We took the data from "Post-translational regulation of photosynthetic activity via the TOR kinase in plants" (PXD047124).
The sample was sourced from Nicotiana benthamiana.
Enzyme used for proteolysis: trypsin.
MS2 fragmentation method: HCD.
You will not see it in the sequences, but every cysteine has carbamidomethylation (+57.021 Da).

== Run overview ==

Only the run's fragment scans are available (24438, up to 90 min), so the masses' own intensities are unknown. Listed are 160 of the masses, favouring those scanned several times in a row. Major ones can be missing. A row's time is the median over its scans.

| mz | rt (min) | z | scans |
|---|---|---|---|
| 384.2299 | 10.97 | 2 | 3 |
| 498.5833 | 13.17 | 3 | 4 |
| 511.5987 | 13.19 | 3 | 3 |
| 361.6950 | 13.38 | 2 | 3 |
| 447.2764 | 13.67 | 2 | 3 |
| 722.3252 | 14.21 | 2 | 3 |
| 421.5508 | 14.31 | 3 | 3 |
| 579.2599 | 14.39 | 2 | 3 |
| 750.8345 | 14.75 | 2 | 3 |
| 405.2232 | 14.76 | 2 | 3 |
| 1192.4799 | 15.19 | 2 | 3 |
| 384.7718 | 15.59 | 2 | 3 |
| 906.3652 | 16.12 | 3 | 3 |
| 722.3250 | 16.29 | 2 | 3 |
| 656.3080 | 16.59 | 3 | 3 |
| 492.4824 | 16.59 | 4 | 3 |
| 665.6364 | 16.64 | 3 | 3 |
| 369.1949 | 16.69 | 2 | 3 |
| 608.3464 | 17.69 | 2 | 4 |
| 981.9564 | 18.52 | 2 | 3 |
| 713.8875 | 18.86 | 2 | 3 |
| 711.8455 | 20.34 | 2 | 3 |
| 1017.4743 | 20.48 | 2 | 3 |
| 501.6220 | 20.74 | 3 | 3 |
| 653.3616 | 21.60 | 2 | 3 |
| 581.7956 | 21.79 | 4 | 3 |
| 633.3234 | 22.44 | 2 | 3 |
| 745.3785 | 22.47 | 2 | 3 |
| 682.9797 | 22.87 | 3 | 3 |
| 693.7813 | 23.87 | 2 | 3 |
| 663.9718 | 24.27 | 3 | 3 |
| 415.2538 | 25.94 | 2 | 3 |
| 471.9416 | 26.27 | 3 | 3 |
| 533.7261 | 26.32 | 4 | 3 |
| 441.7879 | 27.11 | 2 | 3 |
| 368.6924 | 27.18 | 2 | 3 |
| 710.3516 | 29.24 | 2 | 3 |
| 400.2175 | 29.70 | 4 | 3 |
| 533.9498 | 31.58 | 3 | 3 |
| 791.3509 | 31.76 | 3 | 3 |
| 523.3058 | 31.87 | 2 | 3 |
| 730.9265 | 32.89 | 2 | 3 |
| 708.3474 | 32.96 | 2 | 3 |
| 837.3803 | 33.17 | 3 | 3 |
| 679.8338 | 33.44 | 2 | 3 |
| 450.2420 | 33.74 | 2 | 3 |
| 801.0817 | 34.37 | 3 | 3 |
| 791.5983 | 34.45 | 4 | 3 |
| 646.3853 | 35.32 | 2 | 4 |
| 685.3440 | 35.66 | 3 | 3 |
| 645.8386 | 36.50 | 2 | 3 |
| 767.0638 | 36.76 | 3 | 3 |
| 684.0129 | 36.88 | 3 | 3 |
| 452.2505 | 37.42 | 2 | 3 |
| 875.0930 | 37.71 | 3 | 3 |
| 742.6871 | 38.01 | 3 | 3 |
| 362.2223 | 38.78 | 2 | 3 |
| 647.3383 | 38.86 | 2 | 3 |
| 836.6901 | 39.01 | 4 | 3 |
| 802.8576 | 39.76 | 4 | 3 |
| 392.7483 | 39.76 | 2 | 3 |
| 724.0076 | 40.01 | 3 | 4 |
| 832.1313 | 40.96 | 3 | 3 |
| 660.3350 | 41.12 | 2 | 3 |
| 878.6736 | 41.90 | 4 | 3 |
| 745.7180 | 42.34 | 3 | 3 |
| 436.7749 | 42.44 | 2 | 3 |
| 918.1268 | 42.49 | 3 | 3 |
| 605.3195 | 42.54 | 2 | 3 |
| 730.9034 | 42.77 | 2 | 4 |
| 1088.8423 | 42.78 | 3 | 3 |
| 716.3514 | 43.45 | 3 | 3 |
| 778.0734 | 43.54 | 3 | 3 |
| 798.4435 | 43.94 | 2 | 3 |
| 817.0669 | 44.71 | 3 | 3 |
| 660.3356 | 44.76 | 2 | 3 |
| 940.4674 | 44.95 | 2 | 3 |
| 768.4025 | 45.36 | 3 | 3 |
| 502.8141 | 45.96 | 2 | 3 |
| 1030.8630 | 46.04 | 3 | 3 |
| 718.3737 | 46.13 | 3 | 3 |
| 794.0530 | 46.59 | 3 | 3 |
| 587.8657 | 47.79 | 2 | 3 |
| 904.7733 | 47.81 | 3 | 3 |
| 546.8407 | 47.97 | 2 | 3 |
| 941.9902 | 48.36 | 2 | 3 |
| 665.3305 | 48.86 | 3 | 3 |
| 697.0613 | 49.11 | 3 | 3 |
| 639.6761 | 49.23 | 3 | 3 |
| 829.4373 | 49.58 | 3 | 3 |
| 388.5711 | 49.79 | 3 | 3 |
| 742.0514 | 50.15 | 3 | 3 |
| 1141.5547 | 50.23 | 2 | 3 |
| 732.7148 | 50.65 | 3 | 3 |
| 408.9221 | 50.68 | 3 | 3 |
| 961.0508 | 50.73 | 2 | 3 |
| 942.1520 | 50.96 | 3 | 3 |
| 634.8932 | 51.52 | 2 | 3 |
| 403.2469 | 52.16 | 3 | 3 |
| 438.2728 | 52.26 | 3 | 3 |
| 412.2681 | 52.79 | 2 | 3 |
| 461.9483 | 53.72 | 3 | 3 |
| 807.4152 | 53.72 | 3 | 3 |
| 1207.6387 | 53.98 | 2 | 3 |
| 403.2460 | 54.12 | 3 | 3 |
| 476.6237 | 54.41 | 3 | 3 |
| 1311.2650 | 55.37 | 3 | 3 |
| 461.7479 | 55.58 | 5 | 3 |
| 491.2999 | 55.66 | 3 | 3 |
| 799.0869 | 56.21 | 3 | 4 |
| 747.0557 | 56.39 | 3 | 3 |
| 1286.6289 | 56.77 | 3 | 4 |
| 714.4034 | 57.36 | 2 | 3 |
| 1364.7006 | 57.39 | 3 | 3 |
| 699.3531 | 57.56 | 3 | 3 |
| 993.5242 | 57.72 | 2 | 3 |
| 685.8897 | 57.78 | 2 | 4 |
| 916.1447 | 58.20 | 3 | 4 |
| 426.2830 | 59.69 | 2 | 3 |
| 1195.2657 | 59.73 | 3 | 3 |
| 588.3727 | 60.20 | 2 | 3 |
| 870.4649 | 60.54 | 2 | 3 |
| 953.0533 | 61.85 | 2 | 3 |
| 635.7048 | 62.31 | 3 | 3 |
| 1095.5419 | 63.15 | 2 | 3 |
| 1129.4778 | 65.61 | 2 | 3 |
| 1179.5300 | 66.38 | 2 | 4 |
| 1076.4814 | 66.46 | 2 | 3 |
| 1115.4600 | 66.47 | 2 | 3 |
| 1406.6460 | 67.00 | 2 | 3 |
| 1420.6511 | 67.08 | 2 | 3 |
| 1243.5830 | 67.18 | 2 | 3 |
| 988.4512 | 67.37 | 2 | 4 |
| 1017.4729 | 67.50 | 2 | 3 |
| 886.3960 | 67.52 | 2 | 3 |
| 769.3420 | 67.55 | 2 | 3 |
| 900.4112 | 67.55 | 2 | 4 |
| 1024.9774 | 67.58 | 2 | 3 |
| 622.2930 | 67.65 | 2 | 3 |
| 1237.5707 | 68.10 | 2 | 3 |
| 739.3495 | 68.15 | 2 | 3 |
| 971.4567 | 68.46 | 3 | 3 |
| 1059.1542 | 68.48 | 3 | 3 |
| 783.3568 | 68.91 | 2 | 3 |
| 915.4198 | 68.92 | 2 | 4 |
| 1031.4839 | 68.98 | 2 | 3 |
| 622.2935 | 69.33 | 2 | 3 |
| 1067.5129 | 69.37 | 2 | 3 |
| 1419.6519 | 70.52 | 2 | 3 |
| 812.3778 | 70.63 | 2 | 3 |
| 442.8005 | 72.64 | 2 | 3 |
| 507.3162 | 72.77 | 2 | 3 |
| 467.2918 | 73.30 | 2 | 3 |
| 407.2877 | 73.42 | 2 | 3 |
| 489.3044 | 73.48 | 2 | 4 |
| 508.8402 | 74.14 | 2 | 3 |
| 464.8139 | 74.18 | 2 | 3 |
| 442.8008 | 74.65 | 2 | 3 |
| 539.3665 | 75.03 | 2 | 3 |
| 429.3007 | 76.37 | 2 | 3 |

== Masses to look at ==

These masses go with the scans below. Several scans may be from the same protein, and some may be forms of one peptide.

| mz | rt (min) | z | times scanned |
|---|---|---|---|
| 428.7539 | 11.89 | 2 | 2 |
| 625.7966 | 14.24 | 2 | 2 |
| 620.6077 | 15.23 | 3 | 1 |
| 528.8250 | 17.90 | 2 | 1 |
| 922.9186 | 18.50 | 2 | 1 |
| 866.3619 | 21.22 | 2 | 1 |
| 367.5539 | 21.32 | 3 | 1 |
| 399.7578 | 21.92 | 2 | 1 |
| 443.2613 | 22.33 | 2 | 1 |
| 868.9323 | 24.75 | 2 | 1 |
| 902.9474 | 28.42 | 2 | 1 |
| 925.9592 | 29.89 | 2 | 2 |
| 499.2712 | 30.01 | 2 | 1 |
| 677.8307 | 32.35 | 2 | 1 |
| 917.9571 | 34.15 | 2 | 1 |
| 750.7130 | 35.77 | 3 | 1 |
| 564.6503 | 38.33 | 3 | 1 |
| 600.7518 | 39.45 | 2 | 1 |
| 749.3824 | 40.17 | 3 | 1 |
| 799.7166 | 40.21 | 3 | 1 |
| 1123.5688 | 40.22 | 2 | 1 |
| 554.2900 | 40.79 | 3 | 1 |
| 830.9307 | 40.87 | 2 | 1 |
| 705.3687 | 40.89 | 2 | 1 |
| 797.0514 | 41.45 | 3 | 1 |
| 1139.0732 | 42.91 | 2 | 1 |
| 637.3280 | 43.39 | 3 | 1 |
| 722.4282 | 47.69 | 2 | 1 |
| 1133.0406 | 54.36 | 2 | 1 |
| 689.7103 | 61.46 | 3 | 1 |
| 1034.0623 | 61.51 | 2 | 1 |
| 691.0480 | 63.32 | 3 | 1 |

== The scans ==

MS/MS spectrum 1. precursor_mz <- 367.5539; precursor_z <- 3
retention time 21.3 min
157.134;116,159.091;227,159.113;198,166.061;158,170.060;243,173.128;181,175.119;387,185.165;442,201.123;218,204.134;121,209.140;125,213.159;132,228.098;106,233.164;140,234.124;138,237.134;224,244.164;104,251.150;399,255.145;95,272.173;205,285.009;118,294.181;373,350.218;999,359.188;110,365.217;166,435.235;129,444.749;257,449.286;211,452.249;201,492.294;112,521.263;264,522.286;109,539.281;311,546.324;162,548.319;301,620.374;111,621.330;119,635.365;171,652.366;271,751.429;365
Interpreted peaks: 294.18 -> y(2), 365.22 -> y(3), 452.25 -> y(4), 539.28 -> y(5), 652.37 -> y(6), 751.43 -> y(7), 251.15 -> y(7) 3+, 444.75 -> y(8) 2+, 213.16 -> b(2), 350.22 -> b(3), 449.29 -> b(4), 185.17 -> a(2), 173.13 -> int(IS-CO), 201.12 -> int(IS), 209.14 -> int(HV-CO), 237.13 -> int(HV)
Possible sequences:
#1 VIHVISSAFK: near certain, 99%

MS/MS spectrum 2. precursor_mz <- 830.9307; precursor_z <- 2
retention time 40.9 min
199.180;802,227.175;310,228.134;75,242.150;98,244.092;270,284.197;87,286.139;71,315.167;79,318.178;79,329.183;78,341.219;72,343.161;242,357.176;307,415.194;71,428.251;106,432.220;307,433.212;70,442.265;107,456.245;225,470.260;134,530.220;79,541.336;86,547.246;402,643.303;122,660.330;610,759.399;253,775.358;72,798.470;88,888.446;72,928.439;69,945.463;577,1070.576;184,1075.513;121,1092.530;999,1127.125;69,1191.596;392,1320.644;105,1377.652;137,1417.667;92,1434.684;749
Interpreted peaks: 318.18 -> y(3), 432.22 -> y(4), 547.25 -> y(5), 660.33 -> y(6), 759.40 -> y(7), 945.46 -> y(9), 1092.53 -> y(10), 1191.60 -> y(11), 1320.64 -> y(12), 1377.65 -> y(13), 1434.68 -> y(14), 227.18 -> b(2), 284.20 -> b(3), 341.22 -> b(4), 470.26 -> b(5), 415.19 -> y(4)-NH3, 530.22 -> y(5)-NH3, 643.30 -> y(6)-NH3, 928.44 -> y(9)-NH3, 1075.51 -> y(10)-NH3, 1417.67 -> y(14)-NH3, 199.18 -> a(2), 442.27 -> a(5), 228.13 -> int(LGG), 244.09 -> int(GGE), 286.14 -> int(GEV), 343.16 -> int(LDN), 357.18 -> int(LGGE)
Possible sequences:
#1 ILGGEVFDAVLDNNGK: likely, 75%

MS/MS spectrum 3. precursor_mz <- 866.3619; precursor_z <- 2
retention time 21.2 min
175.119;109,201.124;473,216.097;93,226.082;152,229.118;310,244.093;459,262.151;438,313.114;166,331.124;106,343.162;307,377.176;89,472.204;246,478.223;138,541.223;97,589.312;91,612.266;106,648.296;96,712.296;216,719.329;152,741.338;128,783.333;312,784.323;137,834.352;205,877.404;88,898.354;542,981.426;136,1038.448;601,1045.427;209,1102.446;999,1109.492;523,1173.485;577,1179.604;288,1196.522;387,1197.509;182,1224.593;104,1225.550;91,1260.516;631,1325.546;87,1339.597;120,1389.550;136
Interpreted peaks: 175.12 -> y(1), 262.15 -> y(2), 377.18 -> y(3), 478.22 -> y(4), 712.30 -> y(6), 783.33 -> y(7), 898.35 -> y(8), 1045.43 -> y(9), 1102.45 -> y(10), 1173.49 -> y(11), 1260.52 -> y(12), 1389.55 -> y(13), 229.12 -> b(2), 343.16 -> b(3), 472.20 -> b(4), 834.35 -> b(8), 648.30 -> y(6)-CH4SO, 719.33 -> y(7)-CH4SO, 981.43 -> y(9)-CH4SO, 1038.45 -> y(10)-CH4SO, 1109.49 -> y(11)-CH4SO, 1196.52 -> y(12)-CH4SO, 541.22 -> b(5)-H2O, 612.27 -> b(6)-H2O, 201.12 -> a(2), 216.10 -> int(SAG), 226.08 -> int(NE-H2O), 244.09 -> int(NE), 313.11 -> int(NES-H2O), 331.12 -> int(NES)
Possible sequences:
#1 DLNESAGFDASM[Oxidation]TDSR: near certain, 99%

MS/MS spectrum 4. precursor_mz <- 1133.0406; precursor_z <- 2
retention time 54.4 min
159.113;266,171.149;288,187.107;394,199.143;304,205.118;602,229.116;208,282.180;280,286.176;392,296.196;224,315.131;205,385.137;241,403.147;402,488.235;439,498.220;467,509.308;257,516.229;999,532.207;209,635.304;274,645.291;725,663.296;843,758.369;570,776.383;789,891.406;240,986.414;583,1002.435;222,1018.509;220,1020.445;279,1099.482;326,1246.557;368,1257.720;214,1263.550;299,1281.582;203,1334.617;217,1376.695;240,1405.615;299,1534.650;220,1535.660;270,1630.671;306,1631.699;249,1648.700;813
Interpreted peaks: 205.12 -> y(2), 403.15 -> b(4), 516.23 -> b(5), 663.30 -> b(6), 776.38 -> b(7), 891.41 -> b(8), 1020.45 -> b(9), 1263.55 -> b(11), 1405.62 -> b(13), 1534.65 -> b(14), 1648.70 -> b(16), 187.11 -> y(2)-H2O, 286.18 -> y(3)-H2O, 385.14 -> b(4)-H2O, 498.22 -> b(5)-H2O, 645.29 -> b(6)-H2O, 758.37 -> b(7)-H2O, 1002.44 -> b(9)-H2O, 1630.67 -> b(16)-H2O, 488.24 -> a(5), 635.30 -> a(6), 171.15 -> int(VV-CO), 199.14 -> int(VV), 229.12 -> int(DL), 315.13 -> int(NEA), 1535.66 -> b(14) isotope
Possible sequences:
#1 GTEDLFLDENEAAEGGLLSVVS: near certain, 99%

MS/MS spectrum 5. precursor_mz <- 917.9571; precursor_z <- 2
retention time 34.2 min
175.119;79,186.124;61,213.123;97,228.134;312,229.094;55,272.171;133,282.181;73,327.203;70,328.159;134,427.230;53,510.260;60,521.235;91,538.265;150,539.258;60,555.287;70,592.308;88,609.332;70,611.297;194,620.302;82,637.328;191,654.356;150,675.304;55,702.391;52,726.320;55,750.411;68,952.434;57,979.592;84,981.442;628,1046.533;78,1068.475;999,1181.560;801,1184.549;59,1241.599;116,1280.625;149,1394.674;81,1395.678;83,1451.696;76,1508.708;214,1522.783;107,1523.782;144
Interpreted peaks: 175.12 -> y(1), 611.30 -> y(5), 726.32 -> y(6), 981.44 -> y(9), 1068.48 -> y(10), 1181.56 -> y(11), 1280.63 -> y(12), 1394.67 -> y(13), 1451.70 -> y(14), 1508.71 -> y(15), 228.13 -> b(2), 327.20 -> b(3), 555.29 -> b(6), 654.36 -> b(7), 538.27 -> b(6)-NH3, 637.33 -> b(7)-NH3, 750.41 -> b(8)-NH3, 229.09 -> int(GGN), 328.16 -> int(NVGG), 1395.68 -> y(13) isotope
Possible sequences:
#1 LNVGGNVISPSADTGMFR: near certain, 99%

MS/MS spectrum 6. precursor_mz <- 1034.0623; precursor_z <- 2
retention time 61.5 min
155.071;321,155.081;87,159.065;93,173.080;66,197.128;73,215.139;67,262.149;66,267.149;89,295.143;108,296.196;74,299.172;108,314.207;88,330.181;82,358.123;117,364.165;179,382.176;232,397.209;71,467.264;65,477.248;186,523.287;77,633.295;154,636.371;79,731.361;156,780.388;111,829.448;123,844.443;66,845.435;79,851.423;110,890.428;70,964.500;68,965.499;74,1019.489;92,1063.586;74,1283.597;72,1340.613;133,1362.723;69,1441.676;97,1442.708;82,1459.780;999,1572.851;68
Interpreted peaks: 780.39 -> y(7), 851.42 -> y(8), 964.50 -> y(9), 1362.72 -> y(13), 1459.78 -> y(14), 1572.85 -> y(15), 295.14 -> b(2), 382.18 -> b(3), 523.29 -> y(10)-H2O 2+, 364.17 -> b(3)-H2O, 477.25 -> b(4)-H2O, 267.15 -> a(2), 155.08 -> int(PG), 296.20 -> int(SLL-H2O), 314.21 -> int(SLL), 397.21 -> int(LPGE), 965.50 -> y(9) isotope
Possible sequences:
#1 FFSLLPGEIVLASLDGFNK: near certain, 99%

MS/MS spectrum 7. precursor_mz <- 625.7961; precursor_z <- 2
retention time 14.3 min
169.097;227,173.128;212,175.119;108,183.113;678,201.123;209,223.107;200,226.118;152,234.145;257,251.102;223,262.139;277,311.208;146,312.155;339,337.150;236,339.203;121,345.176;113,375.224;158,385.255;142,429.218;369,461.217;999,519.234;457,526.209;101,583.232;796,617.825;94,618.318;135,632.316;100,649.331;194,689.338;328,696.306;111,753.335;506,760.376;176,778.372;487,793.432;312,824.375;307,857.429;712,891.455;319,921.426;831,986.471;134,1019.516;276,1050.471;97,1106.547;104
Interpreted peaks: 175.12 -> y(1), 526.21 -> y(4), 583.23 -> y(5), 753.34 -> y(7), 824.38 -> y(8), 921.43 -> y(9), 461.22 -> y(9) 2+, 1050.47 -> y(10), 201.12 -> b(2), 519.23 -> y(5)-CH4SO, 632.32 -> y(6)-CH4SO, 689.34 -> y(7)-CH4SO, 760.38 -> y(8)-CH4SO, 857.43 -> y(9)-CH4SO, 429.22 -> y(9)-CH4SO 2+, 986.47 -> y(10)-CH4SO, 183.11 -> b(2)-H2O, 312.16 -> b(3)-H2O, 173.13 -> a(2), 169.10 -> int(PA), 226.12 -> int(PAG), 339.20 -> int(PAGL)
Possible sequences:
#1 VTEPAGLGGM[Oxidation]M[Oxidation]R: near certain, 99%

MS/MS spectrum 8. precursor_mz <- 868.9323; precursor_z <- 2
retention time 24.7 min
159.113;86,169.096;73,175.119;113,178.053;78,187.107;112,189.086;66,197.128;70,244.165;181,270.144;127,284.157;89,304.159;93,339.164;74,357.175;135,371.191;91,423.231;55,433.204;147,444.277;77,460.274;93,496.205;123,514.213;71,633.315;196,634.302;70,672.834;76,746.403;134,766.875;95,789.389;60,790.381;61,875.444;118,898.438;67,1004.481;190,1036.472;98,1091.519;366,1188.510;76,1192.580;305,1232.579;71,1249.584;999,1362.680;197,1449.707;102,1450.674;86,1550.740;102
Interpreted peaks: 175.12 -> y(1), 304.16 -> y(2), 433.20 -> y(3), 633.32 -> y(5), 746.40 -> y(6), 875.44 -> y(7), 1004.48 -> y(8), 1091.52 -> y(9), 1192.58 -> y(10), 1249.58 -> y(11), 1362.68 -> y(12), 1449.71 -> y(13), 1550.74 -> y(14), 187.11 -> b(2), 1232.58 -> y(11)-NH3, 672.83 -> y(12)-H2O 2+, 766.88 -> y(14)-H2O 2+, 169.10 -> b(2)-H2O, 270.14 -> b(3)-H2O, 357.18 -> b(4)-H2O, 159.11 -> a(2), 189.09 -> int(ST)
Possible sequences:
#1 VSTSLGTSEELTVEER: near certain, 99%

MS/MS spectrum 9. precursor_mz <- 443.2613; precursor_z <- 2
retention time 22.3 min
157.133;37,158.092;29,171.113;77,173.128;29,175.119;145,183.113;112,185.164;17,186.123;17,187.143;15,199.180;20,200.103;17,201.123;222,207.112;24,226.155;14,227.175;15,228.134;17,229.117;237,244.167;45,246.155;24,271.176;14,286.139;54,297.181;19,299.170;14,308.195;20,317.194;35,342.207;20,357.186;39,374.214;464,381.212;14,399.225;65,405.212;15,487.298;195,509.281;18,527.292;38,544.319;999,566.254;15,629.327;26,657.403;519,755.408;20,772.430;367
Interpreted peaks: 175.12 -> y(1), 246.16 -> y(2), 317.19 -> y(3), 374.21 -> y(4), 487.30 -> y(5), 544.32 -> y(6), 657.40 -> y(7), 772.43 -> y(8), 229.12 -> b(2), 399.23 -> b(4), 158.09 -> y(1)-NH3, 357.19 -> y(4)-NH3, 527.29 -> y(6)-NH3, 755.41 -> y(8)-NH3, 381.21 -> b(4)-H2O, 201.12 -> a(2), 171.11 -> int(IG), 200.10 -> int(GAA), 228.13 -> int(GIG), 286.14 -> int(DIG), 299.17 -> int(GIGA)
Possible sequences:
#1 LDIGIGAAR: near certain, 99%

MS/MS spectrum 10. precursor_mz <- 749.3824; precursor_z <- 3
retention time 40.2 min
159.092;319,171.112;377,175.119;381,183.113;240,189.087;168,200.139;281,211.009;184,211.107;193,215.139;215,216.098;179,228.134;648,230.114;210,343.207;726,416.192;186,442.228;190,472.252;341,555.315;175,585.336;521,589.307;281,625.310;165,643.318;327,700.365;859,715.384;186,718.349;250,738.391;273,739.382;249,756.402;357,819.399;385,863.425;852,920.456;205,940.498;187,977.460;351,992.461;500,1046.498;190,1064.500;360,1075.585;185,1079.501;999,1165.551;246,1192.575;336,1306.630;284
Interpreted peaks: 175.12 -> y(1), 343.21 -> y(3), 472.25 -> y(4), 585.34 -> y(5), 700.37 -> y(6), 863.43 -> y(7), 992.46 -> y(8), 1079.50 -> y(9), 1192.58 -> y(10), 1306.63 -> y(11), 171.11 -> b(2), 555.32 -> b(6), 200.14 -> int(NL-CO), 216.10 -> int(TN), 228.13 -> int(NL)
Possible sequences:
#1 AVIDGVGTNLNLSEYDLEPAR: near certain, 99%

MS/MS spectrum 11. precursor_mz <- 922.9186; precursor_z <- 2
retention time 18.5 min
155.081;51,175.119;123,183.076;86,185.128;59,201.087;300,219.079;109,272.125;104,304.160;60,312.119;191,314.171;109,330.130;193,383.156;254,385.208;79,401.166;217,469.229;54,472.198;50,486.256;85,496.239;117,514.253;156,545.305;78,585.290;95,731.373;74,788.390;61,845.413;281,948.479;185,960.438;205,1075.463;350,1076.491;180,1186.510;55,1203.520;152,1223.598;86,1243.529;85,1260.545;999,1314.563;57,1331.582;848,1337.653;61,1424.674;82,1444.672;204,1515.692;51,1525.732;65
Interpreted peaks: 175.12 -> y(1), 304.16 -> y(2), 545.31 -> y(4), 731.37 -> y(6), 788.39 -> y(7), 845.41 -> y(8), 960.44 -> y(9), 1075.46 -> y(10), 1203.52 -> y(11), 1260.55 -> y(12), 1331.58 -> y(13), 1444.67 -> y(14), 1515.69 -> y(15), 201.09 -> b(2), 330.13 -> b(3), 401.17 -> b(4), 514.25 -> b(5), 585.29 -> b(6), 1186.51 -> y(11)-NH3, 1243.53 -> y(12)-NH3, 1314.56 -> y(13)-NH3, 183.08 -> b(2)-H2O, 312.12 -> b(3)-H2O, 383.16 -> b(4)-H2O, 496.24 -> b(5)-H2O, 486.26 -> a(5), 185.13 -> int(AL), 272.13 -> int(AEA), 314.17 -> int(EAL), 385.21 -> int(AEAL)
Possible sequences:
#1 EAEALAGQDDGGGEQLER: near certain, 99%

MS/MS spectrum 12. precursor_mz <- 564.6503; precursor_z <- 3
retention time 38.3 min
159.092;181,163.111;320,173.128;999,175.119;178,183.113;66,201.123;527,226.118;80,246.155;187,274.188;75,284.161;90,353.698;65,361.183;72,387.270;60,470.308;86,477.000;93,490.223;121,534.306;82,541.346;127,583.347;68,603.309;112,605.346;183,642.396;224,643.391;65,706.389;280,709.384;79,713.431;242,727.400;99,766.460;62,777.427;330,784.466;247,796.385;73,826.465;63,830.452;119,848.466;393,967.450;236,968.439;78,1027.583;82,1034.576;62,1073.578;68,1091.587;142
Interpreted peaks: 175.12 -> y(1), 274.19 -> y(2), 387.27 -> y(3), 534.31 -> y(4), 605.35 -> y(5), 706.39 -> y(6), 353.70 -> y(6) 2+, 777.43 -> y(7), 848.47 -> y(8), 1034.58 -> y(10), 1091.59 -> y(11), 201.12 -> b(2), 470.31 -> y(4)-CH4SO, 541.35 -> y(5)-CH4SO, 642.40 -> y(6)-CH4SO, 713.43 -> y(7)-CH4SO, 784.47 -> y(8)-CH4SO, 830.45 -> y(8)-H2O, 1027.58 -> y(11)-CH4SO, 1073.58 -> y(11)-H2O, 183.11 -> b(2)-H2O, 583.35 -> b(6)-H2O, 727.40 -> b(8)-H2O, 826.47 -> b(9)-H2O, 173.13 -> a(2)
Possible sequences:
#1 TVLSTVGSVAATAM[Oxidation]LVR: near certain, 99%

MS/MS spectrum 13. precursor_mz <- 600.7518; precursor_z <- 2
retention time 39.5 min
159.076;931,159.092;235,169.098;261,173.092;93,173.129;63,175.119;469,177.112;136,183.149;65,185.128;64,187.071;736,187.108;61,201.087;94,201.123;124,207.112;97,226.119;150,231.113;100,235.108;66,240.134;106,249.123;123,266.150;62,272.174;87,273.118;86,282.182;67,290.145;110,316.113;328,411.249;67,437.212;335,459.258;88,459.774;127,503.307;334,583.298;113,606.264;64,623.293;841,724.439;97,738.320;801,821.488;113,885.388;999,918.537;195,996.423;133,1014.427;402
Interpreted peaks: 175.12 -> y(1), 290.15 -> y(2), 437.21 -> y(3), 623.29 -> y(4), 738.32 -> y(5), 885.39 -> y(6), 1014.43 -> y(7), 187.07 -> b(2), 316.11 -> b(3), 273.12 -> y(2)-NH3, 606.26 -> y(4)-NH3, 996.42 -> y(7)-H2O, 159.08 -> a(2), 173.09 -> int(AE-CO), 201.09 -> int(AE), 159.09 -> imm W
Possible sequences:
#1 DAEFDWFDR: near certain, 99%

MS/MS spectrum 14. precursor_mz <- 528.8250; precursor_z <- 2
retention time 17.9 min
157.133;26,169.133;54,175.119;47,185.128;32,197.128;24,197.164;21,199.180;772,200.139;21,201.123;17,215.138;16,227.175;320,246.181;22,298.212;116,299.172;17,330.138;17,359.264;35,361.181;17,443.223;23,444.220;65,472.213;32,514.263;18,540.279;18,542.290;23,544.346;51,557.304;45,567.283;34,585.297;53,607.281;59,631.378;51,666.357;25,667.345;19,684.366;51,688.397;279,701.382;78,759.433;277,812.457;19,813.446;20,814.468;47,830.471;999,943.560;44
Interpreted peaks: 246.18 -> y(2), 359.26 -> y(3), 544.35 -> y(5), 631.38 -> y(6), 688.40 -> y(7), 759.43 -> y(8), 830.47 -> y(9), 943.56 -> y(10), 227.18 -> b(2), 298.21 -> b(3), 812.46 -> y(9)-H2O, 813.45 -> y(9)-NH3, 199.18 -> a(2), 157.13 -> int(IA-CO), 185.13 -> int(IA), 299.17 -> int(GQL), 330.14 -> int(GSGQ)
Possible sequences:
#1 LIAAGSGQLVK: near certain, 99%

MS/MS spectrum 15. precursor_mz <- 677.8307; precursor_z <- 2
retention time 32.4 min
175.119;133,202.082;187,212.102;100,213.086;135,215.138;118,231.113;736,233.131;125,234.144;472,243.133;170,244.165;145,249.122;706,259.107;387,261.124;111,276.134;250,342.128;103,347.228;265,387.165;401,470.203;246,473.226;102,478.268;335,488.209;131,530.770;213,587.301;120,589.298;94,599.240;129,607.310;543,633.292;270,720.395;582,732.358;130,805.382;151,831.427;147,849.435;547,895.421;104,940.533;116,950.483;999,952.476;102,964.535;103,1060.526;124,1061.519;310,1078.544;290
Interpreted peaks: 234.14 -> y(2), 347.23 -> y(3), 478.27 -> y(4), 607.31 -> y(5), 720.40 -> y(6), 849.44 -> y(7), 950.48 -> y(8), 1078.54 -> y(9), 589.30 -> y(5)-H2O, 831.43 -> y(7)-H2O, 1060.53 -> y(9)-H2O, 1061.52 -> y(9)-NH3, 530.77 -> y(9)-H2O 2+, 259.11 -> b(2)-H2O, 387.17 -> b(3)-H2O, 488.21 -> b(4)-H2O, 249.12 -> a(2), 215.14 -> int(EI-CO), 243.13 -> int(EI), 276.13 -> int(FQ), 473.23 -> int(TEIE)
Possible sequences:
#1 EFQTEIEMLSK: near certain, 99%

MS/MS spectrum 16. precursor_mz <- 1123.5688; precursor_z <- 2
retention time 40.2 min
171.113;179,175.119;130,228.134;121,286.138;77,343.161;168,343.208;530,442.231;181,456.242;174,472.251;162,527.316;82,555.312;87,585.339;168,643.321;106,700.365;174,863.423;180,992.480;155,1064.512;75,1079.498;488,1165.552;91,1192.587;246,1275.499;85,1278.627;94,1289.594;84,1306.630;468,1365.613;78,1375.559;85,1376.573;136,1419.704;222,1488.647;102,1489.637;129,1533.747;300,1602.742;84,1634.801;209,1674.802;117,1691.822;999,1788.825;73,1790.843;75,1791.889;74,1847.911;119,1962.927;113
Same neutral mass as scan 10, in a different charge state and at about the same time. The peaks in common include that scan's y(4), y(5), y(6), y(7), y(8), y(9), y(10) and y(11).
Interpreted peaks: 175.12 -> y(1), 343.21 -> y(3), 472.25 -> y(4), 585.34 -> y(5), 700.37 -> y(6), 863.42 -> y(7), 992.48 -> y(8), 1079.50 -> y(9), 1192.59 -> y(10), 1306.63 -> y(11), 1419.70 -> y(12), 1533.75 -> y(13), 1634.80 -> y(14), 1691.82 -> y(15), 1847.91 -> y(17), 1962.93 -> y(18), 171.11 -> b(2), 456.24 -> b(5), 555.31 -> b(6), 1289.59 -> y(11)-NH3, 1674.80 -> y(15)-NH3, 527.32 -> a(6), 228.13 -> int(NL), 286.14 -> int(IDG)
Possible sequences:
#1 AVIDGVGTNLNLSEYDLEPAR: near certain, 99%

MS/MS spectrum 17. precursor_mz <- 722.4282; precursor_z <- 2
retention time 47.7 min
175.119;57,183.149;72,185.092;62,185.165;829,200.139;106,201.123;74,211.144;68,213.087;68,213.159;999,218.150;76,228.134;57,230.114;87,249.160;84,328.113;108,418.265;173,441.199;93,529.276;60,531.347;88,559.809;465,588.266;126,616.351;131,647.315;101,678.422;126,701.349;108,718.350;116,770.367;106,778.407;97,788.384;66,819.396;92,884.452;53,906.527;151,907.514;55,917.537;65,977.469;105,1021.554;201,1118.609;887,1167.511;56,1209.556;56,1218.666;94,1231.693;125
Interpreted peaks: 218.15 -> y(2), 418.27 -> y(4), 531.35 -> y(5), 678.42 -> y(6), 906.53 -> y(8), 1021.55 -> y(9), 1118.61 -> y(10), 559.81 -> y(10) 2+, 1231.69 -> y(11), 616.35 -> y(11) 2+, 213.16 -> b(2), 200.14 -> y(2)-H2O, 201.12 -> y(2)-NH3, 185.17 -> a(2), 183.15 -> int(LP-CO), 185.09 -> int(PD-CO), 211.14 -> int(LP), 213.09 -> int(PD), 328.11 -> int(PDD), 441.20 -> int(LPDD), 588.27 -> int(PDDLF), 701.35 -> int(PDDLFI)
Possible sequences:
#1 LVLPDDLFISIAK: near certain, 99%

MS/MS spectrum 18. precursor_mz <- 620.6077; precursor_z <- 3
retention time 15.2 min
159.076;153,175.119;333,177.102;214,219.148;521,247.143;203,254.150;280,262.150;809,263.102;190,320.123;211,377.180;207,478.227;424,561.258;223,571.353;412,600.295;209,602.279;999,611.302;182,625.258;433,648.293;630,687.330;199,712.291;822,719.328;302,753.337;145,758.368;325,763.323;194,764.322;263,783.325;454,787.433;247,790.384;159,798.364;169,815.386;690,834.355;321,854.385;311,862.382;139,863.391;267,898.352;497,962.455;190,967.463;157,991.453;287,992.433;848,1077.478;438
Compared with scan 3, this peptide measures about 128.09 Da heavier. Shared peaks include that scan's y(1), y(2), y(3), y(4), y(6), y(7) and y(8). Shifted by that mass: that scan's b(4) to 600.30 (b(5) here), b(8) to 962.46 (b(9) here).
Interpreted peaks: 175.12 -> y(1), 262.15 -> y(2), 377.18 -> y(3), 478.23 -> y(4), 625.26 -> y(5), 712.29 -> y(6), 783.33 -> y(7), 898.35 -> y(8), 600.30 -> b(5), 687.33 -> b(6), 758.37 -> b(7), 815.39 -> b(8), 962.46 -> b(9), 1077.48 -> b(10), 561.26 -> y(5)-CH4SO, 648.29 -> y(6)-CH4SO, 719.33 -> y(7)-CH4SO, 798.36 -> b(8)-NH3, 834.36 -> b(16)-H2O 2+, 159.08 -> int(SA), 263.10 -> int(FD), 320.12 -> int(GFD)
Possible sequences:
#1 KDLNESAGFDASM[Oxidation]TDSR: near certain, 99%

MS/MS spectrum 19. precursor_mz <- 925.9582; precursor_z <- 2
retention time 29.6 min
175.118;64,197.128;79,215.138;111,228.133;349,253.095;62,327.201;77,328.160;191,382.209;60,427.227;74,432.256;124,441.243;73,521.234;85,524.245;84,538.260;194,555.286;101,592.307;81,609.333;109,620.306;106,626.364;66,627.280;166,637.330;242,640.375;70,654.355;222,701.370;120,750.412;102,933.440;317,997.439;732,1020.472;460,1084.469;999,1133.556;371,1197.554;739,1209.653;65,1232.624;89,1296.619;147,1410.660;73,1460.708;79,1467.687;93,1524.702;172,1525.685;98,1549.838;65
Relative to scan 5, this peptide measures about 16.00 Da heavier. The peaks in common include that scan's b(2), b(3), b(6), b(7) and y(1). Shifted by that mass: that scan's y(9) to 997.44, y(10) to 1084.47, y(11) to 1197.55, y(12) to 1296.62, y(13) to 1410.66.
Interpreted peaks: 175.12 -> y(1), 997.44 -> y(9), 1084.47 -> y(10), 1197.55 -> y(11), 1296.62 -> y(12), 1410.66 -> y(13), 1467.69 -> y(14), 1524.70 -> y(15), 228.13 -> b(2), 327.20 -> b(3), 441.24 -> b(5), 555.29 -> b(6), 654.36 -> b(7), 933.44 -> y(9)-CH4SO, 1020.47 -> y(10)-CH4SO, 1133.56 -> y(11)-CH4SO, 1232.62 -> y(12)-CH4SO, 1460.71 -> y(15)-CH4SO, 538.26 -> b(6)-NH3, 637.33 -> b(7)-NH3, 750.41 -> b(8)-NH3, 626.36 -> a(7), 328.16 -> int(NVGG)
Possible sequences:
#1 LNVGGNVISPSADTGM[Oxidation]FR: near certain, 99%

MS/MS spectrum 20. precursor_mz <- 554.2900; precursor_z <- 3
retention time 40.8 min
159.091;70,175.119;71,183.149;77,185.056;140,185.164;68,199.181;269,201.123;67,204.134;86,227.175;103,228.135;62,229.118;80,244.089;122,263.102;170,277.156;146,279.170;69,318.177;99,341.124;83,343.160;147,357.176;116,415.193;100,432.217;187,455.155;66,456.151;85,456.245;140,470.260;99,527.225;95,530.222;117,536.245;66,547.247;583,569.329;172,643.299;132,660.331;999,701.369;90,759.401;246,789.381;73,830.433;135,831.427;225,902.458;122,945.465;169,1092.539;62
Interpreted peaks: 204.13 -> y(2), 318.18 -> y(3), 432.22 -> y(4), 547.25 -> y(5), 660.33 -> y(6), 759.40 -> y(7), 830.43 -> y(8), 945.47 -> y(9), 1092.54 -> y(10), 227.18 -> b(2), 470.26 -> b(5), 569.33 -> b(6), 831.43 -> b(8), 902.46 -> b(9), 415.19 -> y(4)-NH3, 530.22 -> y(5)-NH3, 643.30 -> y(6)-NH3, 199.18 -> a(2), 201.12 -> int(EV-CO), 228.14 -> int(LGG), 229.12 -> int(EV), 263.10 -> int(FD), 343.16 -> int(LDN), 357.18 -> int(LGGE)
Possible sequences:
#1 ILGGEVFDAVLDNNGK: likely, 75%

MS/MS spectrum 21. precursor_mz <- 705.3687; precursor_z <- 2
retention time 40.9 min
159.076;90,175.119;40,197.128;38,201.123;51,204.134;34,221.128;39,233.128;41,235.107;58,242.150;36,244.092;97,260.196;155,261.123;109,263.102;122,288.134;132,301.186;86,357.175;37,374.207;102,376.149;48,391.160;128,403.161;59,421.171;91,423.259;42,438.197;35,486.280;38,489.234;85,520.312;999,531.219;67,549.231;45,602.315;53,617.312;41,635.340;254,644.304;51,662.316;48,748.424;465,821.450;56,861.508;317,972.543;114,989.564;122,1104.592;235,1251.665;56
Interpreted peaks: 260.20 -> y(2), 423.26 -> y(3), 520.31 -> y(4), 635.34 -> y(5), 748.42 -> y(6), 861.51 -> y(7), 989.56 -> y(8), 1104.59 -> y(9), 1251.67 -> y(10), 159.08 -> b(2), 421.17 -> b(4), 549.23 -> b(5), 662.32 -> b(6), 972.54 -> y(8)-NH3, 486.28 -> y(8)-H2O 2+, 288.13 -> b(3)-H2O, 403.16 -> b(4)-H2O, 531.22 -> b(5)-H2O, 644.30 -> b(6)-H2O, 233.13 -> int(PY-CO), 235.11 -> int(FD-CO), 242.15 -> int(QI), 244.09 -> int(DQ), 261.12 -> int(PY), 263.10 -> int(FD), 357.18 -> int(DQI), 374.21 -> int(PYL), 376.15 -> int(DPY), 391.16 -> int(FDQ), 489.23 -> int(IDPY)
Possible sequences:
#1 GTFDQIIDPYLK: near certain, 99%

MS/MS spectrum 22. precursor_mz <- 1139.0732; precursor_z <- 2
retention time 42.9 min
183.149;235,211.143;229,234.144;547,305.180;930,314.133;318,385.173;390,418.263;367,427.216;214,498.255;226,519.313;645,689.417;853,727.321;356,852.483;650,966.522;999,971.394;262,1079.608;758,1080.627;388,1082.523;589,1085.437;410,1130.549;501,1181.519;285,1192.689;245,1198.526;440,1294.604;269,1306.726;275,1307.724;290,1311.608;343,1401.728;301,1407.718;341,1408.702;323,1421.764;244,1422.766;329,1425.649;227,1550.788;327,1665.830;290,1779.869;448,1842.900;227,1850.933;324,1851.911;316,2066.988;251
Interpreted peaks: 234.14 -> y(2), 305.18 -> y(3), 418.26 -> y(4), 519.31 -> y(5), 689.42 -> y(7), 852.48 -> y(8), 966.52 -> y(9), 1079.61 -> y(10), 1192.69 -> y(11), 1306.73 -> y(12), 1421.76 -> y(13), 1550.79 -> y(14), 1665.83 -> y(15), 1779.87 -> y(16), 1850.93 -> y(17), 2066.99 -> y(19), 1082.52 -> y(20) 2+, 211.14 -> b(2), 427.22 -> b(4), 498.26 -> b(5), 727.32 -> b(7), 971.39 -> b(9), 1085.44 -> b(10), 1198.53 -> b(11), 1311.61 -> b(12), 1425.65 -> b(13), 183.15 -> a(2), 1130.55 -> parent-NH3 2+, 314.13 -> int(PSE), 385.17 -> int(PSEA), 1307.72 -> y(12) isotope, 1422.77 -> y(13) isotope
Possible sequences:
#1 IPSEANDEDNLLNYGLTIASK: very likely, 90%

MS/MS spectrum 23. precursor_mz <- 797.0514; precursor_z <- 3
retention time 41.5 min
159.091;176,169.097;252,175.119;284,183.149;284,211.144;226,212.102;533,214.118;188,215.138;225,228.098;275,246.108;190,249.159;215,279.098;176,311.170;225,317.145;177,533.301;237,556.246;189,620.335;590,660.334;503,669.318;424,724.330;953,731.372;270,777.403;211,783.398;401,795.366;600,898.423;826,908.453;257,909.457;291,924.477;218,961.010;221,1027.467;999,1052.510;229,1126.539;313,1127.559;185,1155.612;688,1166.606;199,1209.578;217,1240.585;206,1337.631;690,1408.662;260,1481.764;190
Interpreted peaks: 175.12 -> y(1), 533.30 -> y(5), 620.34 -> y(6), 783.40 -> y(7), 898.42 -> y(8), 1027.47 -> y(9), 1126.54 -> y(10), 1240.59 -> y(11), 1337.63 -> y(12), 669.32 -> y(12) 2+, 1408.66 -> y(13), 246.11 -> b(3), 317.15 -> b(4), 1052.51 -> b(10), 228.10 -> b(3)-H2O, 169.10 -> int(AP), 212.10 -> int(PN), 214.12 -> int(NV), 215.14 -> int(TL), 279.10 -> int(DY), 311.17 -> int(PNV), 159.09 -> imm W
Possible sequences:
#1 SSAAYWTTLAPNVEDYSSSIAR: near certain, 99%

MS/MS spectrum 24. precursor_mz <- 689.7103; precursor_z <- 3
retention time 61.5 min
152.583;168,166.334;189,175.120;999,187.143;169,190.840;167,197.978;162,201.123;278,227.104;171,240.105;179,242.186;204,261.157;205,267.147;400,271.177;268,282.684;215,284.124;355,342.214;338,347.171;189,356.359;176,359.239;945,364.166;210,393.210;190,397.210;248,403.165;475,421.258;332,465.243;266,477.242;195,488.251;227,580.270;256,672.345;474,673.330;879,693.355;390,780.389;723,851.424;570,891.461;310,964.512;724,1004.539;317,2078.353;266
Same neutral mass as scan 6, at another charge and at about the same time. Recurring here: scan 6's y(7), y(8) and y(9).
Interpreted peaks: 261.16 -> y(2), 465.24 -> y(4), 580.27 -> y(5), 693.36 -> y(6), 780.39 -> y(7), 851.42 -> y(8), 964.51 -> y(9), 891.46 -> b(8), 1004.54 -> b(9), 364.17 -> b(3)-H2O, 477.24 -> b(4)-H2O, 267.15 -> a(2), 284.12 -> int(PGE), 397.21 -> int(LPGE)
Possible sequences:
#1 FFSLLPGEIVLASLDGFNK: near certain, 99%

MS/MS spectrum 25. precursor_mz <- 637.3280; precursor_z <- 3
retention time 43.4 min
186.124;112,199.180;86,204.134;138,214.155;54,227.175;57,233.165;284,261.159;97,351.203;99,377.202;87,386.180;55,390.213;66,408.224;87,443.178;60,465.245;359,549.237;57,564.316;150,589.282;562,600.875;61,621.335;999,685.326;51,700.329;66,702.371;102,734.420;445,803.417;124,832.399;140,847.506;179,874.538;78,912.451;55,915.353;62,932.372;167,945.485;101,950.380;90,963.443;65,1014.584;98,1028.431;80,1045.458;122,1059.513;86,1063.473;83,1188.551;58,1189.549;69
Interpreted peaks: 204.13 -> y(2), 351.20 -> y(3), 408.22 -> y(4), 465.25 -> y(5), 564.32 -> y(6), 621.34 -> y(7), 734.42 -> y(8), 847.51 -> y(9), 950.38 -> b(9), 1063.47 -> b(10), 186.12 -> y(2)-H2O, 390.21 -> y(4)-H2O, 932.37 -> b(9)-H2O, 1045.46 -> b(10)-H2O, 199.18 -> int(LL-CO), 227.18 -> int(LL)
Possible sequences:
#1 AATNNFDESLLLGVGGFGK: near certain, 99%
Apparently also in the isolation window: LFTFHADICTLPDTEK, charge 3, m/z 636.65; its peaks: 261.16 -> b(2), 377.20 -> y(3), 589.28 -> y(5), 702.37 -> y(6), 803.42 -> y(7), 832.40 -> b(7), 945.49 -> b(8), 963.44 -> y(8)

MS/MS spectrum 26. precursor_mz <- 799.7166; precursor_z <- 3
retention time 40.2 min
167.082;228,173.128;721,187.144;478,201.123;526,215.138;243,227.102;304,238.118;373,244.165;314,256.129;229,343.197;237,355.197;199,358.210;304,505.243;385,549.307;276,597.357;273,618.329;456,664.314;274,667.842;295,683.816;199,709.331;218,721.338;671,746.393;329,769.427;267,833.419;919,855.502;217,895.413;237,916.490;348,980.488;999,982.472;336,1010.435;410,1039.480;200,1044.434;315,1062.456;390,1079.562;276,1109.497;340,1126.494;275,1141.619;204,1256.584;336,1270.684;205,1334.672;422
Interpreted peaks: 244.17 -> y(2), 358.21 -> y(3), 505.24 -> y(4), 618.33 -> y(5), 746.39 -> y(6), 833.42 -> y(7), 980.49 -> y(8), 1079.56 -> y(9), 1334.67 -> y(12), 667.84 -> y(12) 2+, 201.12 -> b(2), 1062.46 -> b(11), 916.49 -> y(8)-CH4SO, 1270.68 -> y(12)-CH4SO, 173.13 -> a(2), 187.14 -> int(LT-CO), 215.14 -> int(LT), 238.12 -> int(PSA-H2O), 256.13 -> int(PSA), 355.20 -> int(PSAV)
Possible sequences:
#1 SLASDDSDGLTPSAVFSQIM[Oxidation]NPK with an M+1 precursor: very likely, 90%

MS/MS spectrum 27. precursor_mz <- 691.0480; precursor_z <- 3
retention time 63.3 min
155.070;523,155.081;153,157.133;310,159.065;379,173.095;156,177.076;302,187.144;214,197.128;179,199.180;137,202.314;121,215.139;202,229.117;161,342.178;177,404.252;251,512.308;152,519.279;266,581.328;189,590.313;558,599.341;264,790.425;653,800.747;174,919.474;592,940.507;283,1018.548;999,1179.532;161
Interpreted peaks: 404.25 -> y(4), 519.28 -> y(5), 590.31 -> y(6), 790.43 -> y(8), 919.47 -> y(9), 1018.55 -> y(10), 215.14 -> b(2), 599.34 -> b(6), 940.51 -> b(9), 197.13 -> b(2)-H2O, 581.33 -> b(6)-H2O, 187.14 -> a(2), 229.12 -> int(VE), 342.18 -> int(LNN)
Possible sequences:
#1 ITAEALLNNIVESIADGLSK: very likely, 90%

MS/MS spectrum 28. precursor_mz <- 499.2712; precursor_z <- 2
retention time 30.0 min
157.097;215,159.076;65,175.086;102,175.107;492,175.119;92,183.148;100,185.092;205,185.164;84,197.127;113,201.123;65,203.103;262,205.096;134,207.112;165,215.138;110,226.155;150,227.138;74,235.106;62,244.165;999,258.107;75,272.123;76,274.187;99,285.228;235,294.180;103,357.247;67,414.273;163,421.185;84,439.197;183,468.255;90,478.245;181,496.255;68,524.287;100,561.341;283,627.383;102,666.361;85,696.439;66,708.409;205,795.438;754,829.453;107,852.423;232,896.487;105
Interpreted peaks: 244.17 -> y(2), 357.25 -> y(3), 414.27 -> y(4), 561.34 -> y(5), 708.41 -> y(6), 795.44 -> y(7), 896.49 -> y(8), 203.10 -> b(2), 226.16 -> y(2)-H2O, 227.14 -> y(2)-NH3, 185.09 -> b(2)-H2O, 272.12 -> b(3)-H2O, 175.11 -> a(2), 205.10 -> int(FG), 207.11 -> int(SF-CO), 235.11 -> int(SF), 439.20 -> int(SFFG)
Possible sequences:
#1 TTSFFGLPK: near certain, 99%

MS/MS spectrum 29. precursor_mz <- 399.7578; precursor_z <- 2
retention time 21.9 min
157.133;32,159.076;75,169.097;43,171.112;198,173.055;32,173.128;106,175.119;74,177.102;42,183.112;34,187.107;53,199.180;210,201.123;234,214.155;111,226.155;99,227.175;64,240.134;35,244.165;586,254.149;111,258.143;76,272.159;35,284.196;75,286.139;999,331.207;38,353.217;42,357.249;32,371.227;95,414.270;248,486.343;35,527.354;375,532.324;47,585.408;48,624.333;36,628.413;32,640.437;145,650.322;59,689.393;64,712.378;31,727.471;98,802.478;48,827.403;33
Interpreted peaks: 244.17 -> y(2), 357.25 -> y(3), 414.27 -> y(4), 527.35 -> y(5), 640.44 -> y(6), 727.47 -> y(7), 159.08 -> b(2), 272.16 -> b(3), 226.16 -> y(2)-H2O, 254.15 -> b(3)-H2O, 284.20 -> int(IIG), 371.23 -> int(SIIG)
Possible sequences:
#1 ASIIGLPK: near certain, 99%

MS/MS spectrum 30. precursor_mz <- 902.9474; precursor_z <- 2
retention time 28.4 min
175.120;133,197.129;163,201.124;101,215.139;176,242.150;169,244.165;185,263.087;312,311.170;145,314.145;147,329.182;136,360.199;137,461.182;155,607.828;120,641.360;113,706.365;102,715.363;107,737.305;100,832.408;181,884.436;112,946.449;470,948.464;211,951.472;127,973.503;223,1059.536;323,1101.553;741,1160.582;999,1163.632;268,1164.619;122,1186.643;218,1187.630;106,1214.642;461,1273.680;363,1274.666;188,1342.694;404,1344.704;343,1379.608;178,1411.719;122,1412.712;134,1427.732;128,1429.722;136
Interpreted peaks: 263.09 -> y(2), 832.41 -> y(7), 641.36 -> b(5), 973.50 -> b(9), 1101.55 -> b(10), 1214.64 -> b(11), 607.83 -> b(11) 2+, 1342.69 -> b(12), 1429.72 -> b(13), 715.36 -> b(13) 2+, 884.44 -> b(8)-H2O, 1411.72 -> b(13)-H2O, 1412.71 -> b(13)-NH3, 706.37 -> b(13)-H2O 2+, 1186.64 -> a(11), 311.17 -> int(IQS-H2O), 329.18 -> int(IQS)
Possible sequences:
#1 RLELESSSAQIQSIDE: very likely, 90%

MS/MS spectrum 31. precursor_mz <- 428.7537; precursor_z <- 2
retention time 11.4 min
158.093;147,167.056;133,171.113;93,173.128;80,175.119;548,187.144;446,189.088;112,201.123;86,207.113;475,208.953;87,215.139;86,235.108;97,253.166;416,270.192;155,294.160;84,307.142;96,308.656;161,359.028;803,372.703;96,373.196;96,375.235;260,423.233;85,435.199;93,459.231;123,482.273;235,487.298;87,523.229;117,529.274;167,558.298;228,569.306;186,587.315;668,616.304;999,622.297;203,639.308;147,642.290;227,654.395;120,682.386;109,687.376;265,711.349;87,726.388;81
Interpreted peaks: 175.12 -> y(1), 375.24 -> y(3), 587.32 -> y(5), 294.16 -> y(5) 2+, 270.19 -> b(2), 482.27 -> b(4), 569.31 -> b(5), 682.39 -> b(6), 158.09 -> y(1)-NH3, 726.39 -> y(6)-NH3, 253.17 -> b(2)-NH3, 654.40 -> a(6)
Possible sequences:
#1 IRPDSLR: toss-up, 60%

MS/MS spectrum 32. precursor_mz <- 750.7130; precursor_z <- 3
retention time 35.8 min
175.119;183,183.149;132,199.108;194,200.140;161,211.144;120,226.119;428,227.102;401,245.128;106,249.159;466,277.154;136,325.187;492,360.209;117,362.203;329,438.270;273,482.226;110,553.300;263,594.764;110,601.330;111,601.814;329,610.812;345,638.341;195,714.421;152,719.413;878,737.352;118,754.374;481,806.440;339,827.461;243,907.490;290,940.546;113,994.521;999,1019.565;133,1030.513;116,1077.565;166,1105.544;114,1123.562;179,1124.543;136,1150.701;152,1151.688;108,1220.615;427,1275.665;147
Interpreted peaks: 362.20 -> y(3), 719.41 -> y(6), 360.21 -> y(6) 2+, 806.44 -> y(7), 907.49 -> y(8), 994.52 -> y(9), 1123.56 -> y(10), 1220.62 -> y(11), 610.81 -> y(11) 2+, 277.15 -> b(2), 601.33 -> b(5), 714.42 -> b(6), 1030.51 -> b(9), 1105.54 -> y(10)-H2O, 601.81 -> y(11)-H2O 2+, 249.16 -> a(2), 199.11 -> int(PE-CO), 226.12 -> int(PQ), 227.10 -> int(PE), 245.13 -> int(PF), 325.19 -> int(PQV), 438.27 -> int(PQVI), 553.30 -> int(PQVID)
Possible sequences:
#1 LYPQVIDSNPESTSPFLSQK: near certain, 99%

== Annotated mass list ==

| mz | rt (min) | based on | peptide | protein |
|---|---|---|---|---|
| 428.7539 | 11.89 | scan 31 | IRPDSLR (uncertain) | - |
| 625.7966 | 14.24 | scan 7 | VTEPAGLGGM[Oxidation]M[Oxidation]R | Uncharacterized protein LOC104227478 (A0A1U7WDH5) |
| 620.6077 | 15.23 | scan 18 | KDLNESAGFDASM[Oxidation]TDSR | non-specific serine/threonine protein kinase (A0A1U7XHZ6) |
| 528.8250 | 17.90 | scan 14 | LIAAGSGQLVK | Senescence/dehydration-associated protein At4g35985, chloroplastic-like (A0AC58TAF8) |
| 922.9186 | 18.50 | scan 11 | EAEALAGQDDGGGEQLER | ABC transporter F family member 1 (A0A1U7XA78) |
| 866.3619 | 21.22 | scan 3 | DLNESAGFDASM[Oxidation]TDSR | non-specific serine/threonine protein kinase (A0A1U7XHZ6) |
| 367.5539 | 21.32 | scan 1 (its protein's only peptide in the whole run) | VIHVISSAFK | Acyl-coenzyme A oxidase (A0A1U7X921) (rests on one peptide) |
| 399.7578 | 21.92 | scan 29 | ASIIGLPK | a variant or close relative of Uncharacterized protein LOC104227478 (A0A1U7WDH5) |
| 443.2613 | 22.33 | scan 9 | LDIGIGAAR | non-specific serine/threonine protein kinase (A0A1U7XHZ6) |
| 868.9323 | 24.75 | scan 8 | VSTSLGTSEELTVEER | 14-3-3-like protein B (O49995) |
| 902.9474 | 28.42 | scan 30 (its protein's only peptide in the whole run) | RLELESSSAQIQSIDE | Uncharacterized protein LOC104237411 (A0A1U7XCS0) (rests on one peptide) |
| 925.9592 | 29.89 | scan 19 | LNVGGNVISPSADTGM[Oxidation]FR | non-specific serine/threonine protein kinase (A0A1U7XHZ6) |
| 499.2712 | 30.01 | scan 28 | TTSFFGLPK | Uncharacterized protein LOC104227478 (A0A1U7WDH5) |
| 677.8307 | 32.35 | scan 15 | EFQTEIEMLSK | non-specific serine/threonine protein kinase (A0A1U7XHZ6) |
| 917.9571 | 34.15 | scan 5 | LNVGGNVISPSADTGMFR | non-specific serine/threonine protein kinase (A0A1U7XHZ6) |
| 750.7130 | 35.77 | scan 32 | LYPQVIDSNPESTSPFLSQK | Senescence/dehydration-associated protein At4g35985, chloroplastic-like (A0AC58TAF8) |
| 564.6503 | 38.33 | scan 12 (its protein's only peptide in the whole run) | TVLSTVGSVAATAM[Oxidation]LVR | Probable mitochondrial chaperone bcs1 (A0A1U7Y808) (rests on one peptide) |
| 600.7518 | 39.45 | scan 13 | DAEFDWFDR | Uncharacterized protein LOC104227478 (A0A1U7WDH5) |
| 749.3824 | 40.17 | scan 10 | AVIDGVGTNLNLSEYDLEPAR | 3-ketoacyl-CoA synthase (A0A1U7WYD1) |
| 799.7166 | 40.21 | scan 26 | SLASDDSDGLTPSAVFSQIM[Oxidation]NPK with an M+1 precursor | non-specific serine/threonine protein kinase (A0A1U7XHZ6) |
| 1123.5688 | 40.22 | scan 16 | AVIDGVGTNLNLSEYDLEPAR | 3-ketoacyl-CoA synthase (A0A1U7WYD1) |
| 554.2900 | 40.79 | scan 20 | ILGGEVFDAVLDNNGK (uncertain) | - |
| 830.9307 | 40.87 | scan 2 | ILGGEVFDAVLDNNGK (uncertain) | - |
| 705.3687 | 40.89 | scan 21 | GTFDQIIDPYLK | non-specific serine/threonine protein kinase (A0A1U7XHZ6) |
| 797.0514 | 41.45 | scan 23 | SSAAYWTTLAPNVEDYSSSIAR | Senescence/dehydration-associated protein At4g35985, chloroplastic-like (A0AC58TAF8) |
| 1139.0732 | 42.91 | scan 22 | IPSEANDEDNLLNYGLTIASK | Senescence/dehydration-associated protein At4g35985, chloroplastic-like (A0AC58TAF8) |
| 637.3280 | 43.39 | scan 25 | AATNNFDESLLLGVGGFGK | non-specific serine/threonine protein kinase (A0A1U7XHZ6) |
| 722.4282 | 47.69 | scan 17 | LVLPDDLFISIAK | Reticulon-like protein (A0A1U7WCL4) |
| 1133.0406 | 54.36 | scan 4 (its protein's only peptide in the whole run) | GTEDLFLDENEAAEGGLLSVVS | PRA1 family protein (A0A1U7VBF1) (rests on one peptide) |
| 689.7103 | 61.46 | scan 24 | FFSLLPGEIVLASLDGFNK | Senescence/dehydration-associated protein At4g35985, chloroplastic-like (A0AC58TAF8) |
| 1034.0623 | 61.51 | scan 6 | FFSLLPGEIVLASLDGFNK | Senescence/dehydration-associated protein At4g35985, chloroplastic-like (A0AC58TAF8) |
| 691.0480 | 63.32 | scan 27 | ITAEALLNNIVESIADGLSK | Reticulon-like protein (A0A1U7WCL4) |

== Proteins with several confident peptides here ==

- Scans 3, 5, 9, 15, 18, 19, 21, 25 and 26: 8 peptides of non-specific serine/threonine protein kinase (LOC104238881, A0A1U7XHZ6, Nicotiana sylvestris). These scans cover residues 226-243, 527-545, 572-582, 631-639, 755-766, 836-852 and 864-886 of its 888 residues.
- Scans 6, 14, 22, 23, 24 and 32: 5 peptides of Senescence/dehydration-associated protein At4g35985, chloroplastic-like (LOC107803418, A0AC58TAF8, Nicotiana tabacum). These scans cover residues 11-30, 142-162, 219-251 and 332-350 of its 374 residues.
- Scans 7, 13, 28 and 29: 4 peptides of Uncharacterized protein LOC104227478 (LOC104227478, A0A1U7WDH5, Nicotiana sylvestris) or of its close relatives.
- Scans 17 and 27: 2 peptides of Reticulon-like protein (LOC104227224, A0A1U7WCL4, Nicotiana sylvestris). These scans cover residues 5-24 and 130-142 of its 248 residues.